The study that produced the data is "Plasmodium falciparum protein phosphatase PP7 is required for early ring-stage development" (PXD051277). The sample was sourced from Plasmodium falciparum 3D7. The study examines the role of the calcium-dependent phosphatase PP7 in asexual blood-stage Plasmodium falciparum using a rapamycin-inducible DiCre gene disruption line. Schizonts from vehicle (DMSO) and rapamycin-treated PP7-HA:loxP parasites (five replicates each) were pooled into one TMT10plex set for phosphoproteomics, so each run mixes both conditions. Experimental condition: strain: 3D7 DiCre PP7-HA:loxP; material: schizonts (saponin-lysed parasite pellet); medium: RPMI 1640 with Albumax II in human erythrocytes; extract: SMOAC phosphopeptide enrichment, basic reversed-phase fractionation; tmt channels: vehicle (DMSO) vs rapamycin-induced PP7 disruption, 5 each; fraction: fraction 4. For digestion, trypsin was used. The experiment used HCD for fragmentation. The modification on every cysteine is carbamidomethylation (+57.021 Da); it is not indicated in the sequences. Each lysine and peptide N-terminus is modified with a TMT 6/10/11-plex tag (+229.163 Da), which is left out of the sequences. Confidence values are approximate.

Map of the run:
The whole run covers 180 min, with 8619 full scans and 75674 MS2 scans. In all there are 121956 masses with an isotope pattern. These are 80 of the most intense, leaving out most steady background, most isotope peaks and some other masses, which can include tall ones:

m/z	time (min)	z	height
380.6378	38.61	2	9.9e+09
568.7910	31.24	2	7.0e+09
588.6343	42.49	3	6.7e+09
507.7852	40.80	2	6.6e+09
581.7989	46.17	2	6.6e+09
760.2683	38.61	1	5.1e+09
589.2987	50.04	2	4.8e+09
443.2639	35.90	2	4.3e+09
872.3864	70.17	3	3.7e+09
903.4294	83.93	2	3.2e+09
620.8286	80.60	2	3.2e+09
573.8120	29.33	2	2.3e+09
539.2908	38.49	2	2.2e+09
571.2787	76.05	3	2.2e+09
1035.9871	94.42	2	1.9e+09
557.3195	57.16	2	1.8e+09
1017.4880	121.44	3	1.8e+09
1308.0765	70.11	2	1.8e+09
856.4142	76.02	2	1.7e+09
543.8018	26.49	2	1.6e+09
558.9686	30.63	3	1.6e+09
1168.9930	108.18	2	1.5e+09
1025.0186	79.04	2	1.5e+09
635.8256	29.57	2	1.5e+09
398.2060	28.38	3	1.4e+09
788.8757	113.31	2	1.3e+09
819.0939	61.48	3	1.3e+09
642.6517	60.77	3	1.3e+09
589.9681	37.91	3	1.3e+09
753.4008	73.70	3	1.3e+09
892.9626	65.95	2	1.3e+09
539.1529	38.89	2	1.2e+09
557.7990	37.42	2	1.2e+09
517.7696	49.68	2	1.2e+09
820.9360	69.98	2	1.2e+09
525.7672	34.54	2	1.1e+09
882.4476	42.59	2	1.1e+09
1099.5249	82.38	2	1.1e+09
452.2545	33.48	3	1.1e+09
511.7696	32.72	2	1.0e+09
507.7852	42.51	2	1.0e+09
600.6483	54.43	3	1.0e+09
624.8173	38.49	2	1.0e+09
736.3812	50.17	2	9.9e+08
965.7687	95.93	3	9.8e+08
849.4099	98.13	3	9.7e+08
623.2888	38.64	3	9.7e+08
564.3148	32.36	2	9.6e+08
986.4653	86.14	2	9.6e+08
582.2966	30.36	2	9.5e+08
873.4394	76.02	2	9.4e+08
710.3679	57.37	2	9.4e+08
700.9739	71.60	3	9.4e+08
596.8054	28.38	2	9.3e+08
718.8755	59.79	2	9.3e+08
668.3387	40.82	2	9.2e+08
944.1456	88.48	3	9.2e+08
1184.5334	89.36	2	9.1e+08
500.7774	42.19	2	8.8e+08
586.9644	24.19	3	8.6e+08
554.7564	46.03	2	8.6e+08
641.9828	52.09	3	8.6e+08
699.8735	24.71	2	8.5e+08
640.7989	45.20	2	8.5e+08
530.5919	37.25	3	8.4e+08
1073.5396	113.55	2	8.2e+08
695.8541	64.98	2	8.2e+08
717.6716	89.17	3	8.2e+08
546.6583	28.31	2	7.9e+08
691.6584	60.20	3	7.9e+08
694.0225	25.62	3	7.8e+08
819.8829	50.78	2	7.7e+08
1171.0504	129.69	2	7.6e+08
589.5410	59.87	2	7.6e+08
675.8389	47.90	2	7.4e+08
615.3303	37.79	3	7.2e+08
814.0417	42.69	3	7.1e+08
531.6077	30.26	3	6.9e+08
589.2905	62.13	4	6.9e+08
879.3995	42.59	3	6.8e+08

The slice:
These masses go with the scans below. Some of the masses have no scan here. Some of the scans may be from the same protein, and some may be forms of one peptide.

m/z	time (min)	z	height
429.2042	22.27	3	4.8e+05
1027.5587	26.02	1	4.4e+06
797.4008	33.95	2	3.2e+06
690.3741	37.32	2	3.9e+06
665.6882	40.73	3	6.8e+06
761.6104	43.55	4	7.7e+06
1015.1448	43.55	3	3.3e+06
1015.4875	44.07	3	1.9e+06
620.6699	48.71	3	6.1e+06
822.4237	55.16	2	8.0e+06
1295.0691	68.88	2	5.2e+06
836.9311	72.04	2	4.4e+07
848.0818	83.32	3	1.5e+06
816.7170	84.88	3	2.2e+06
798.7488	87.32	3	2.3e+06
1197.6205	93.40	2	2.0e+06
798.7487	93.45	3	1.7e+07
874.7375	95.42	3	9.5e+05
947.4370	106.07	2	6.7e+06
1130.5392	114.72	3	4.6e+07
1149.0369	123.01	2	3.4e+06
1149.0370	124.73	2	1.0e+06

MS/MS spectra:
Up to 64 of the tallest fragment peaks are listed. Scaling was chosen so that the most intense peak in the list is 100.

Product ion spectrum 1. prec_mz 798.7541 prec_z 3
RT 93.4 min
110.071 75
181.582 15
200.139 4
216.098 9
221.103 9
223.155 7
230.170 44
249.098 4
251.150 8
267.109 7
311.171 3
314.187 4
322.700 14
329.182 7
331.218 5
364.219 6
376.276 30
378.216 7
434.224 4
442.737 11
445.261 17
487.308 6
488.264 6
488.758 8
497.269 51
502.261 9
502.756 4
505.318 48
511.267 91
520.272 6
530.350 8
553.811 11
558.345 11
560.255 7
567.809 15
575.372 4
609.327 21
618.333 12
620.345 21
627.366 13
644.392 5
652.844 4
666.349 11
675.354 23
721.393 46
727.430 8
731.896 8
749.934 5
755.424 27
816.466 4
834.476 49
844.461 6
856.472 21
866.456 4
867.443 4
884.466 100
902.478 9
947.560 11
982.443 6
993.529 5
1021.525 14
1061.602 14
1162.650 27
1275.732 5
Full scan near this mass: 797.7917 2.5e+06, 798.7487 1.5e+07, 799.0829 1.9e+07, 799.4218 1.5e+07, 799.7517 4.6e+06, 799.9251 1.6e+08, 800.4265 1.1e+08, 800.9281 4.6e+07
Assignment: TNIS[Phospho]QEHITNILTDEK (probable, 90%)
What each peak is: 110.07 Imm-H, 216.10 int(TN), 223.16 int(HI-CO), 230.17 tag ion, 249.10 int(EH-H2O), 251.15 int(HI), 267.11 int(EH), 311.17 int(ITN-H2O), 329.18 int(ITN), 331.22 b1, 376.28 y1, 445.26 b2, 487.31 y2-H2O, 505.32 y2, 511.27 b7-H3PO4++, 530.35 a3, 558.35 b3, 560.26 b7++, 567.81 b8-H3PO4++, 618.33 b9-H3PO4++, 620.35 y3, 627.37 b4-H3PO4, 675.35 b10-H3PO4++, 721.39 y4, 731.90 b11-H3PO4++, 755.42 b5-H3PO4, 816.47 y5-H2O, 834.48 y5, 884.47 b6-H3PO4, 947.56 y6, 982.44 b6, 1021.53 b7-H3PO4, 1061.60 y7, 1162.65 y8, 1275.73 y9

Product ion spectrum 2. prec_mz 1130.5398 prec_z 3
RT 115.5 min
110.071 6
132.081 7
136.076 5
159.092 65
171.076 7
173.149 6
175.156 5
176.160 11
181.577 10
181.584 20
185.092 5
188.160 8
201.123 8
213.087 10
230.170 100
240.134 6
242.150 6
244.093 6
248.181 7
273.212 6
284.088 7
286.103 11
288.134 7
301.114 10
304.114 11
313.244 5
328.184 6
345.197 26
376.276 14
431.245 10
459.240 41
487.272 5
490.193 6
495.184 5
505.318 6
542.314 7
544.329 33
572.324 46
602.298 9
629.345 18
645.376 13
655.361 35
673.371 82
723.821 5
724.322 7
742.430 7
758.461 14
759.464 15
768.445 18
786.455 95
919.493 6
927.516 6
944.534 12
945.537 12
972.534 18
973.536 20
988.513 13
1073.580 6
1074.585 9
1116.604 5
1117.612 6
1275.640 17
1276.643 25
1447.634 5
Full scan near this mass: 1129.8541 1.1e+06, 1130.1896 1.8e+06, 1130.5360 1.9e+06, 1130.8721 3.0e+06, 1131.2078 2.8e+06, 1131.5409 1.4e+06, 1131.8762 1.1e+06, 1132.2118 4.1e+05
Assignment: not identified

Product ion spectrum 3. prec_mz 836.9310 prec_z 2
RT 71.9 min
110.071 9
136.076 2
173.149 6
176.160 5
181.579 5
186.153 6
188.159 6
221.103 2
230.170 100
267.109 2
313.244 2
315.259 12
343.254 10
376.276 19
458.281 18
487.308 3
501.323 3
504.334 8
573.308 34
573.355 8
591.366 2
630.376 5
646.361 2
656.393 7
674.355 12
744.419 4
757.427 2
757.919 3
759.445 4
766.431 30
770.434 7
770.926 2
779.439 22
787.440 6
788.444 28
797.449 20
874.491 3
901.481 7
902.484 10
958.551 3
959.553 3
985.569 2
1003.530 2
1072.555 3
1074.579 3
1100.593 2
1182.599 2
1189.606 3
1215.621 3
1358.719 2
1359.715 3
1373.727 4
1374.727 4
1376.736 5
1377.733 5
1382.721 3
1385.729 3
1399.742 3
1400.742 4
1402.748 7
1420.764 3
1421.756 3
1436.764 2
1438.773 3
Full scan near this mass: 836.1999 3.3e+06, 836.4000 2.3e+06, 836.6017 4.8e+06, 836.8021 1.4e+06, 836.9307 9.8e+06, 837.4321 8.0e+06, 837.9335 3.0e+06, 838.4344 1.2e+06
Assignment: IDDTLNT[Phospho]SQK (likely, 70%) / IDDTLNTS[Phospho]QK (unlikely, 25%)
Positional isomers that this scan does not fully resolve.
What each peak is under the best match: 230.17 tag ion, 315.26 a1, 343.25 b1, 376.28 y1, 458.28 b2, 487.31 y2-NH3, 504.33 y2, 573.31 b3, 573.36 y3-H2O, 591.37 y3, 646.36 a4, 674.36 b4, 759.45 a5, 787.44 b5, 788.44 y5-H3PO4, 901.48 b6

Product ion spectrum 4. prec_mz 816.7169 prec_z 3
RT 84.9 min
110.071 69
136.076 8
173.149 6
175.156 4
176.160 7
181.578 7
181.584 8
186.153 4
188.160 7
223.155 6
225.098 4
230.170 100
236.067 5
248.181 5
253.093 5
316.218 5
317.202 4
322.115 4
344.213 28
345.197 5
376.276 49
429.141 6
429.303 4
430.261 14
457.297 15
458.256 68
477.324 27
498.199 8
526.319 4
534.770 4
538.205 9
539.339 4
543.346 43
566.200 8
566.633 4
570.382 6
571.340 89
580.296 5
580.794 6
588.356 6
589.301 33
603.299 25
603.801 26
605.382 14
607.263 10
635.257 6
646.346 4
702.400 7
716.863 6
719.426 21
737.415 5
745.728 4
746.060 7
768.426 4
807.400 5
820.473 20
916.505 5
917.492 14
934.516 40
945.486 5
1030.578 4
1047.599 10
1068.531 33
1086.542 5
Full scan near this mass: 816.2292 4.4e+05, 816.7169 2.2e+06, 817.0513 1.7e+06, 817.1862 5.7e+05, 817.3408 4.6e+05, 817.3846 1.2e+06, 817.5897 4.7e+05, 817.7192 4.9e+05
Assignment: NNIPS[Phospho]FS[Phospho]DHINTNQTK (confident, 99%)
What each peak is: 110.07 Imm-H, 225.10 int(DH-CO), 230.17 tag ion, 253.09 int(DH), 316.22 a1, 344.21 b1, 376.28 y1, 430.26 a2, 458.26 b2, 477.32 y2, 543.35 a3, 571.34 b3, 588.36 y3-NH3, 605.38 y3, 702.40 y4-NH3, 719.43 y4, 737.42 b5-H3PO4, 820.47 y5, 916.51 y6-H2O, 917.49 y6-NH3, 934.52 y6, 1030.58 y7-NH3, 1047.60 y7

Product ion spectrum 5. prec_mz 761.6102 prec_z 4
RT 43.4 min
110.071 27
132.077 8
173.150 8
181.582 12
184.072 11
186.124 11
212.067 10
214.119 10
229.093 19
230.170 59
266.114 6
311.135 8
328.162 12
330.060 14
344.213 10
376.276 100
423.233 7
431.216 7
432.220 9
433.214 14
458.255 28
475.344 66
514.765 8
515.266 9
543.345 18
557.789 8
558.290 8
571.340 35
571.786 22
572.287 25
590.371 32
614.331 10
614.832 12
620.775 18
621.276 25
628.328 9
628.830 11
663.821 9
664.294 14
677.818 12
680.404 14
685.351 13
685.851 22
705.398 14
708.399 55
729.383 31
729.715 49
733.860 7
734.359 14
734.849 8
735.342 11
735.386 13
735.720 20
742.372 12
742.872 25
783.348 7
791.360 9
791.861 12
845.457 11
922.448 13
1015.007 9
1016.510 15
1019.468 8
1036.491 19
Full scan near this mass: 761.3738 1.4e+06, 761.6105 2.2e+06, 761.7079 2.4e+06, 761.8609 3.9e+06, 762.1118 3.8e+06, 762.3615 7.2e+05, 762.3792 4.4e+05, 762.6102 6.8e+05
Assignment: NNIHHS[Phospho]NNINNVNNVNCGDDVK (confident, 99%)
What each peak is: 110.07 Imm-H, 186.12 int(NV-CO), 214.12 int(NV), 229.09 int(NN), 230.17 tag ion, 328.16 int(NNV), 344.21 b1, 376.28 y1, 423.23 b5++, 458.26 b2, 475.34 y2, 514.77 b7-H3PO4++, 515.27 b7-H3PO4++ M+1, 543.35 a3, 571.34 b3, 571.79 b8-H3PO4++, 572.29 b8-H3PO4++ M+1, 590.37 y3, 620.78 b8++, 621.28 b8++ M+1, 628.33 b9-H3PO4++, 628.83 b9-H3PO4++ M+1, 680.40 a4, 685.35 b10-H3PO4++, 685.85 b10-H3PO4++ M+1, 705.40 y4, 708.40 b4, 742.37 b11-H3PO4++, 791.36 b11++, 791.86 b11++ M+1, 845.46 b5, 922.45 y6, 1019.47 y7-NH3, 1036.49 y7

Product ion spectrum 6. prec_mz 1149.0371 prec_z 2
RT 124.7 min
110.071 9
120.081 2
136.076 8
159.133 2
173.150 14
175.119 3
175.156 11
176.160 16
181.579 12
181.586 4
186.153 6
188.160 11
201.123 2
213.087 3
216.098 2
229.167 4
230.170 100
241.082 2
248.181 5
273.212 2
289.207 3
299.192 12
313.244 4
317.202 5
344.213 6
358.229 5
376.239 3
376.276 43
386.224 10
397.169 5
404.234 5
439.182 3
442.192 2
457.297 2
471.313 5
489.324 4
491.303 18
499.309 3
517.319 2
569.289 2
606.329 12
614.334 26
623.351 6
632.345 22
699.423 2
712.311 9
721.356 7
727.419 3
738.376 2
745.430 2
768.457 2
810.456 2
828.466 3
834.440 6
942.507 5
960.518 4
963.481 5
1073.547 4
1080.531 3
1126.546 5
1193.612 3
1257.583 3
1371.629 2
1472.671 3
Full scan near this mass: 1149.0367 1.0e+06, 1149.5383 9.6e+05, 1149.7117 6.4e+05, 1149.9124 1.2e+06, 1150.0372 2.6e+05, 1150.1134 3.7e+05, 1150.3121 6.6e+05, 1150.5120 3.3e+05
Assignment: SSLDIT[Phospho]NMYELDDDK (likely, 65%) / S[Phospho]SLDITNMYELDDDK (unlikely, 30%)
Positional isomers that this scan does not fully resolve.
What each peak is under the best match: 136.08 Imm-Y, 201.12 int(SL), 230.17 tag ion, 289.21 a1, 317.20 b1, 376.24 a2, 376.28 y1, 386.22 b2-H2O, 404.23 b2, 489.32 a3, 491.30 y2, 499.31 b3-H2O, 517.32 b3, 606.33 y3, 614.33 b4-H2O, 632.35 b4, 721.36 y4, 727.42 b5-H2O, 745.43 b5, 828.47 b6-H3PO4, 834.44 y5, 942.51 b7-H3PO4, 963.48 y6, 1073.55 b8-H3PO4, 1126.55 y7, 1257.58 y8, 1371.63 y9

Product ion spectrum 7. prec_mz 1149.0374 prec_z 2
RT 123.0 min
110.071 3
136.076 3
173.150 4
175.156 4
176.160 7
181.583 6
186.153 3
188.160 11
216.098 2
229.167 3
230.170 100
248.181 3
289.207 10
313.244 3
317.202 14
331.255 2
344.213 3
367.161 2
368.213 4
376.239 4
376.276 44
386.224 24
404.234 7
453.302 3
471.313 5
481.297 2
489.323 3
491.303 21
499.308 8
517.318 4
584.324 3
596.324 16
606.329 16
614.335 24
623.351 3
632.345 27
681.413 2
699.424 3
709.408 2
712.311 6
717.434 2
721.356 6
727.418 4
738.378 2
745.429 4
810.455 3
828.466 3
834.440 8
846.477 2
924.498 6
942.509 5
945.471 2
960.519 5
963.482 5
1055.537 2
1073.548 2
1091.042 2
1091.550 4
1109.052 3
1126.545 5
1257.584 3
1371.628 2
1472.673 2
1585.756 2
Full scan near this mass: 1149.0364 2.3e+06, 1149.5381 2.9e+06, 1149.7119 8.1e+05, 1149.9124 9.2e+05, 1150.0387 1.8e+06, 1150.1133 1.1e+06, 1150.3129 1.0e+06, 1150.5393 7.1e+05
Assignment: SSLDIT[Phospho]NMYELDDDK (possible, 55%) / SS[Phospho]LDITNMYELDDDK (possible, 40%)
Positional isomers that this scan does not fully resolve.
What each peak is under the best match: 136.08 Imm-Y, 230.17 tag ion, 289.21 a1, 317.20 b1, 376.24 a2, 376.28 y1, 386.22 b2-H2O, 404.23 b2, 489.32 a3, 491.30 y2, 499.31 b3-H2O, 517.32 b3, 606.33 y3, 614.34 b4-H2O, 632.35 b4, 717.43 a5, 721.36 y4, 727.42 b5-H2O, 745.43 b5, 828.47 b6-H3PO4, 834.44 y5, 942.51 b7-H3PO4, 945.47 y6-H2O, 963.48 y6, 1073.55 b8-H3PO4, 1126.55 y7, 1257.58 y8, 1371.63 y9

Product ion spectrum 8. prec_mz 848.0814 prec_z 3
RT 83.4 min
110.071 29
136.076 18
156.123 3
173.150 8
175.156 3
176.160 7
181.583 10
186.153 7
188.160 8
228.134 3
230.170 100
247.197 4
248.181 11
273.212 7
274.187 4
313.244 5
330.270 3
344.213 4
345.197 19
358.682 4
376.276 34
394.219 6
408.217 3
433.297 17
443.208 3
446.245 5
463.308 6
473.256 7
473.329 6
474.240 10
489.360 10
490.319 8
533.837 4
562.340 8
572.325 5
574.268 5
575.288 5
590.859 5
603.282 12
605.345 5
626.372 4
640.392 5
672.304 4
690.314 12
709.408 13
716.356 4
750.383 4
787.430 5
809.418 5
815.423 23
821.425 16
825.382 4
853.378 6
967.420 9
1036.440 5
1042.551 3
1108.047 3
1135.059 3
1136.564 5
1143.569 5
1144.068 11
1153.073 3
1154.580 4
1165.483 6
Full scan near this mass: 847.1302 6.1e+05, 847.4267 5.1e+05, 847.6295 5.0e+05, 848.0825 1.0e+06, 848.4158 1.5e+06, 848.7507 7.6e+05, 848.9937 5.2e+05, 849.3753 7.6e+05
Assignment: DEESYNS[Phospho]EVNKFEGK (confident, 99%)
What each peak is: 136.08 Imm-Y, 230.17 tag ion, 345.20 b1, 376.28 y1, 433.30 y2, 446.25 a2, 474.24 b2, 533.84 y5++, 562.34 y3, 575.29 a3, 590.86 y6++, 603.28 b3, 640.39 y7++, 672.30 b4-H2O, 690.31 b4, 709.41 y4, 815.42 prec-H3PO4+++, 825.38 a5, 853.38 b5, 967.42 b6, 1036.44 b7-H3PO4, 1165.48 b8-H3PO4

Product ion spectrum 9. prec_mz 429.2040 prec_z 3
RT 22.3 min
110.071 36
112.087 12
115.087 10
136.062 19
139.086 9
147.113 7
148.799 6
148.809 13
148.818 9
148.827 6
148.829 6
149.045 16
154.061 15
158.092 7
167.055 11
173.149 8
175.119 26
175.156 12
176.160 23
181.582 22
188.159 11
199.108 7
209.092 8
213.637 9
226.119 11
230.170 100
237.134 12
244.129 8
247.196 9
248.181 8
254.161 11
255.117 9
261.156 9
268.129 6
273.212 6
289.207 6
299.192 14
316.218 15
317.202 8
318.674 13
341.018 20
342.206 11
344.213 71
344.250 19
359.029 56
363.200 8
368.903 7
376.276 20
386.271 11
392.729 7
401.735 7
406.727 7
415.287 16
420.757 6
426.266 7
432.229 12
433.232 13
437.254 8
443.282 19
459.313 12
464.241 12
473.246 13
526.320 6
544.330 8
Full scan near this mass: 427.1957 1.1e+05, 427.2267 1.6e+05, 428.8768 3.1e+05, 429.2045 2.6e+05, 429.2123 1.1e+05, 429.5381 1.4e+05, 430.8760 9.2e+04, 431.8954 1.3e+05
Assignment: unidentified

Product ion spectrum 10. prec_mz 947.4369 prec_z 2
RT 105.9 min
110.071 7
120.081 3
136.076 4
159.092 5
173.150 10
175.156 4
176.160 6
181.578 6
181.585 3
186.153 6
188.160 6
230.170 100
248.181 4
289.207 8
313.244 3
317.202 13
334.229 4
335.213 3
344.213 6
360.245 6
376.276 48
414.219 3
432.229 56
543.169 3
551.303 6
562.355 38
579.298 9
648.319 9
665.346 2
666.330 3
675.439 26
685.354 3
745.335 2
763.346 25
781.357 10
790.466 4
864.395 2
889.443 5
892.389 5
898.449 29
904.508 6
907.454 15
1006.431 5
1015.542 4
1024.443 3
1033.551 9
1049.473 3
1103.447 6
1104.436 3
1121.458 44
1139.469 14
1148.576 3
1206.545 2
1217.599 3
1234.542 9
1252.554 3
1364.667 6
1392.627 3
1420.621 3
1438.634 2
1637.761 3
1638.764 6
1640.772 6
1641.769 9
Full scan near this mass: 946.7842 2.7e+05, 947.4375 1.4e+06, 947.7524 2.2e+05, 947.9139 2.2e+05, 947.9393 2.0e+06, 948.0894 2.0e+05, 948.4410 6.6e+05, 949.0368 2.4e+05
Assignment: SDFS[Phospho]DENDIWK (confident, 99%)
What each peak is: 120.08 Imm-F, 159.09 Imm-W, 230.17 tag ion, 289.21 a1, 317.20 b1, 376.28 y1, 414.22 b2-H2O, 432.23 b2, 551.30 a3, 562.36 y2, 579.30 b3, 648.32 b4-H3PO4, 675.44 y3, 763.35 b5-H3PO4, 790.47 y4, 892.39 b6-H3PO4, 898.45 prec-H3PO4++, 904.51 y5, 1006.43 b7-H3PO4, 1015.54 y6-H2O, 1033.55 y6, 1121.46 b8-H3PO4, 1148.58 y7, 1217.60 y8-H3PO4, 1234.54 b9-H3PO4, 1364.67 y9-H3PO4, 1420.62 b10-H3PO4

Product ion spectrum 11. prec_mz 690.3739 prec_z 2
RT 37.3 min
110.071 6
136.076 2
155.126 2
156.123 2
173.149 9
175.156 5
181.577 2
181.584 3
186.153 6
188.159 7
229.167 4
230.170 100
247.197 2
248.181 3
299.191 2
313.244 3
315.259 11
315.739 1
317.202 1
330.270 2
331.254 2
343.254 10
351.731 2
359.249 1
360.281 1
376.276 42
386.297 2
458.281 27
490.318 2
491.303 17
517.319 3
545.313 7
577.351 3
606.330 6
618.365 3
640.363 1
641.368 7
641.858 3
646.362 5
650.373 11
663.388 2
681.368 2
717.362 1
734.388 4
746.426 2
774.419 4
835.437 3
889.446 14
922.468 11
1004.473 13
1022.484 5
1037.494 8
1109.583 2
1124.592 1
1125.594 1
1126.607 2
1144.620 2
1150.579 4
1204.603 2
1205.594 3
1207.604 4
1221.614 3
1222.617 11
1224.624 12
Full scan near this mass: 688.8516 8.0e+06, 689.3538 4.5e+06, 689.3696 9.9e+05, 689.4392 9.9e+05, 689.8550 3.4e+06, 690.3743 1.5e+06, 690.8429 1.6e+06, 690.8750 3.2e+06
Assignment: LDSTQDDK (confident, 99%)
What each peak is: 230.17 tag ion, 315.26 a1, 343.25 b1, 359.25 y1-NH3, 376.28 y1, 458.28 b2, 491.30 y2, 517.32 a3, 545.31 b3, 606.33 y3, 618.37 a4, 646.36 b4, 681.37 prec-H2O++, 717.36 y4-NH3, 734.39 y4, 746.43 a5, 774.42 b5, 835.44 y5, 889.45 b6, 922.47 y6, 1004.47 b7, 1037.49 y7

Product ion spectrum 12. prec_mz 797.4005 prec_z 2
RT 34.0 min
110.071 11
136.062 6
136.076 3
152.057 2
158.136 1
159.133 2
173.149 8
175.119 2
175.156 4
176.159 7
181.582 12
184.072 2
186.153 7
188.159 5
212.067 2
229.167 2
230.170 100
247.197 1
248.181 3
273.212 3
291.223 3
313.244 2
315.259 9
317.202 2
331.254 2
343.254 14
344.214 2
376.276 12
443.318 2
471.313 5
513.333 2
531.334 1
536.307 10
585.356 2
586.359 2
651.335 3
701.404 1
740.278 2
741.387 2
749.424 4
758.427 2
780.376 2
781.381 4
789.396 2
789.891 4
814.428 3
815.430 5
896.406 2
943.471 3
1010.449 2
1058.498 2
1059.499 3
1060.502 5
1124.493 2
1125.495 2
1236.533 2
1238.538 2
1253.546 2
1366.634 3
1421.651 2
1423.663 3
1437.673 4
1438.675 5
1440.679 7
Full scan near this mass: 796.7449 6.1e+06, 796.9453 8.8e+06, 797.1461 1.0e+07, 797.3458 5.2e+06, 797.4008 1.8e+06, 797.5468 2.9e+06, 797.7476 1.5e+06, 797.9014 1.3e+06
Assignment: LQNNDEDCK (confident, 99%)
What each peak is: 230.17 tag ion, 315.26 a1, 343.25 b1, 376.28 y1, 443.32 a2, 471.31 b2, 536.31 y2, 585.36 b3, 651.34 y3, 780.38 y4, 814.43 b5, 943.47 b6, 1058.50 b7

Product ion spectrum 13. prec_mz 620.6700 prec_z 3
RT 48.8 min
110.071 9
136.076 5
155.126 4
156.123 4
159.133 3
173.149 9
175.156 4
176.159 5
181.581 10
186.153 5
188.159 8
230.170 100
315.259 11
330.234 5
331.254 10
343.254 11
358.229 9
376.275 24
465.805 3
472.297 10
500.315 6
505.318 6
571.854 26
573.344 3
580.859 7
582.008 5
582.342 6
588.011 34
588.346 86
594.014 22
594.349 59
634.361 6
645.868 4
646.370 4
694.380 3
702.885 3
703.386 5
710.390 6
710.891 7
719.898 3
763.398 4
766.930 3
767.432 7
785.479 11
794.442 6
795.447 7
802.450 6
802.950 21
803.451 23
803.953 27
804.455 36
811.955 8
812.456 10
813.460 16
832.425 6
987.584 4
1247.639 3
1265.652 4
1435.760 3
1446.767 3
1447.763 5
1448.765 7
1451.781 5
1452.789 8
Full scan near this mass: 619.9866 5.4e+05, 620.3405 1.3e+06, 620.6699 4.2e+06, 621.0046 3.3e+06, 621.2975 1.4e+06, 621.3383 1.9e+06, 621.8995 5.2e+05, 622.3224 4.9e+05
Assignment: IETKS[Phospho]EEEK (confident, 99%)
What each peak is: 230.17 tag ion, 315.26 a1, 343.25 b1, 376.28 y1, 465.81 b4++, 472.30 b2, 500.32 b5-H3PO4++, 505.32 y2, 573.34 b3, 588.01 prec-H3PO4+++, 634.36 y3, 645.87 y7-H3PO4++, 646.37 y7-H3PO4++ M+1, 710.39 y8-H3PO4++, 710.89 y8-H3PO4++ M+1, 763.40 y4, 832.43 y5-H3PO4

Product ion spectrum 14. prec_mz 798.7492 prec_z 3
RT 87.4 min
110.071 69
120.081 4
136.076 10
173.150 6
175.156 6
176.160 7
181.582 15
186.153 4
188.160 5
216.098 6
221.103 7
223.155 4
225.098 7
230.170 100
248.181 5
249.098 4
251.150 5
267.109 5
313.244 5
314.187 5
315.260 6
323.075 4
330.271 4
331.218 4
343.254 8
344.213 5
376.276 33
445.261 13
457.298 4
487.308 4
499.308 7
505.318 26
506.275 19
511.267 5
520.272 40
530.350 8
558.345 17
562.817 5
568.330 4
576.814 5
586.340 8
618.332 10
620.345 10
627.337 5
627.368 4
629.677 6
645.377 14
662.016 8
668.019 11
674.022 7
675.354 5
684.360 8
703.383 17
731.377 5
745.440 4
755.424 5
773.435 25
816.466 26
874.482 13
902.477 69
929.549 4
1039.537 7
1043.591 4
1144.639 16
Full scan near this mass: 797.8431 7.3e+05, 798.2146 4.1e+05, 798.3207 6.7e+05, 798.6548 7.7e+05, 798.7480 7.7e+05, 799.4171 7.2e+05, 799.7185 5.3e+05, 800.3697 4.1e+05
Same precursor as scan 1, but 6 min earlier. A modification may sit on another residue here, which would move the fragments between the two sites. Shared peaks include that scan's b1, b2, b3, y1, y2 and y3.
Assignment: TNISQEHITNILT[Phospho]DEK (confident, 99%)
What each peak is: 110.07 Imm-H, 216.10 int(SQ), 223.16 int(HI-CO), 230.17 tag ion, 249.10 int(EH-H2O), 251.15 int(HI), 267.11 int(EH), 331.22 b1, 376.28 y1, 445.26 b2, 487.31 y2-H2O, 505.32 y2, 511.27 b7-H2O++, 520.27 b7++, 530.35 a3, 558.35 b3, 576.81 b8++, 618.33 b9-H2O++, 620.35 y3, 627.34 b9++, 627.37 b4-H2O, 645.38 b4, 675.35 b10-H2O++, 684.36 b10++, 703.38 y4-H3PO4, 745.44 a5, 755.42 b5-H2O, 773.44 b5, 816.47 y5-H3PO4, 874.48 a6, 902.48 b6, 929.55 y6-H3PO4, 1039.54 b7, 1043.59 y7-H3PO4, 1144.64 y8-H3PO4

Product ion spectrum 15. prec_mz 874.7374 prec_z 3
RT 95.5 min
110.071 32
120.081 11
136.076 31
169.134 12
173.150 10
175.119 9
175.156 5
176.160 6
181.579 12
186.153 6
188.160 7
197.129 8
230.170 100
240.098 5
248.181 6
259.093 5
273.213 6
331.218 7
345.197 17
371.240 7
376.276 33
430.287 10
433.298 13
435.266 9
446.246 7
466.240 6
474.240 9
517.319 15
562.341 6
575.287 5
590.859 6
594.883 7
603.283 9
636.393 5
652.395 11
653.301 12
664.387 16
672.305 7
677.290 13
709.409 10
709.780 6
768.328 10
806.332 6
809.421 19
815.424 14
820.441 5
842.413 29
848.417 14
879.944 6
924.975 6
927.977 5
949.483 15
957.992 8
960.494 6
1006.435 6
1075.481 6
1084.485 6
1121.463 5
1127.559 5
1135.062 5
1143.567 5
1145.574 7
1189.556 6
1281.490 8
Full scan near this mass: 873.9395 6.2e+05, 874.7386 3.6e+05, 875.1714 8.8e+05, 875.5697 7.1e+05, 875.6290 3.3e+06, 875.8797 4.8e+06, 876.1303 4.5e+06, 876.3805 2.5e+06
Assignment: DEES[Phospho]YNS[Phospho]EVNKFEGK (possible, 45%) / DEES[Phospho]Y[Phospho]NSEVNKFEGK (possible, 45%) / DEESY[Phospho]NS[Phospho]EVNKFEGK (unlikely, 10%)
Positional isomers that this scan does not fully resolve.
What each peak is under the best match: 120.08 Imm-F, 136.08 Imm-Y, 230.17 tag ion, 345.20 b1, 376.28 y1, 433.30 y2, 446.25 a2, 474.24 b2, 562.34 y3, 575.29 a3, 590.86 y6++, 603.28 b3, 672.31 b4-H3PO4, 709.41 y4

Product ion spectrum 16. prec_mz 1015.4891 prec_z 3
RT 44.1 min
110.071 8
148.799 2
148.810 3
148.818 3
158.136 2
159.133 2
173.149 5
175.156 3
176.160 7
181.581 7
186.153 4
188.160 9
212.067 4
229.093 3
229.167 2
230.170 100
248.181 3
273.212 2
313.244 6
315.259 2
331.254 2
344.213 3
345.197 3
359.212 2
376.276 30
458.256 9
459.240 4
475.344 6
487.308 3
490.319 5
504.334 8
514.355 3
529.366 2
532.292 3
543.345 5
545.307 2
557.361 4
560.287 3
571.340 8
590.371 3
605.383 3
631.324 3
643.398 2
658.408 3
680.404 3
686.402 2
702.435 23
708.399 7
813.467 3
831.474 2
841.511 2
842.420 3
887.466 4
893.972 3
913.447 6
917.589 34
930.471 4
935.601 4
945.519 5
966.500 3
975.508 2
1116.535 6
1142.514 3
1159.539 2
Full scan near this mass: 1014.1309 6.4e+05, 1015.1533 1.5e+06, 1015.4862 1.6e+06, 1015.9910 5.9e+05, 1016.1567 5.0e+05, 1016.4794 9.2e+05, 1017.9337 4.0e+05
Assignment: NNIHHS[Phospho]NNINNVNNVNCGDDVK via the M+1 peak (possible, 50%)
What each peak is: 110.07 Imm-H, 230.17 tag ion, 344.21 b1, 376.28 y1, 458.26 b2, 475.34 y2, 543.35 a3, 571.34 b3, 590.37 y3, 680.40 a4, 708.40 b4

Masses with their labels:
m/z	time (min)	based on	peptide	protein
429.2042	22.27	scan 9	unknown	-
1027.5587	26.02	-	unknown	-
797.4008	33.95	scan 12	LQNNDEDCK	arginine--tRNA ligase (Q8I5M2)
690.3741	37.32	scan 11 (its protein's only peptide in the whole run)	LDSTQDDK	Merozoite surface protein 11 (Q8IJ48) (rests on one peptide)
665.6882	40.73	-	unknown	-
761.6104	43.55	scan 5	NNIHHS[Phospho]NNINNVNNVNCGDDVK	Coatomer alpha subunit, putative (C6KSR5)
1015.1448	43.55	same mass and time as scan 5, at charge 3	NNIHHS[Phospho]NNINNVNNVNCGDDVK	Coatomer alpha subunit, putative (C6KSR5)
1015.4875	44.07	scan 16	NNIHHS[Phospho]NNINNVNNVNCGDDVK via the M+1 peak (only a guess)	Coatomer alpha subunit, putative (C6KSR5), if the peptide is right
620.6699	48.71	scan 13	IETKS[Phospho]EEEK	arginine--tRNA ligase (Q8I5M2)
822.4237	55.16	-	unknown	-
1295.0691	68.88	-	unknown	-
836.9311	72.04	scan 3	IDDTLNT[Phospho]SQK (site uncertain)	Coatomer alpha subunit, putative (C6KSR5)
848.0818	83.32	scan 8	DEESYNS[Phospho]EVNKFEGK	Coatomer alpha subunit, putative (C6KSR5)
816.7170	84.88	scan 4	NNIPS[Phospho]FS[Phospho]DHINTNQTK	Coatomer alpha subunit, putative (C6KSR5)
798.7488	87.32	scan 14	TNISQEHITNILT[Phospho]DEK	Coatomer alpha subunit, putative (C6KSR5)
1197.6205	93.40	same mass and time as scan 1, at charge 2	TNIS[Phospho]QEHITNILTDEK	Coatomer alpha subunit, putative (C6KSR5)
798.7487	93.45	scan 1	TNIS[Phospho]QEHITNILTDEK	Coatomer alpha subunit, putative (C6KSR5)
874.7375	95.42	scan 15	DEES[Phospho]YNS[Phospho]EVNKFEGK (site uncertain)	Coatomer alpha subunit, putative (C6KSR5)
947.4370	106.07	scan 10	SDFS[Phospho]DENDIWK	Coatomer alpha subunit, putative (C6KSR5)
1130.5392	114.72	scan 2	unknown	-
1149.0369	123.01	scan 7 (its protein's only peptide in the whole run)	SSLDIT[Phospho]NMYELDDDK (site uncertain)	DnaJ protein, putative (Q8ILV6) (rests on one peptide)
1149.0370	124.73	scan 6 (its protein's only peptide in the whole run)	SSLDIT[Phospho]NMYELDDDK (site uncertain)	DnaJ protein, putative (Q8ILV6) (rests on one peptide)

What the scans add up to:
- Scans 1, 3, 4, 5, 8, 10, 14 and 15: 6 peptides of Coatomer alpha subunit, putative (PF3D7_0606700, C6KSR5). These scans cover residues 568-589, 1025-1034, 1037-1052, 1130-1145 and 1149-1174 of its 1512 residues. Scan 16 may belong here too.
- Scans 12 and 13: 2 peptides of arginine--tRNA ligase (PF3D7_1218600, Q8I5M2). These scans cover residues 234-242 and 417-425 of its 590 residues.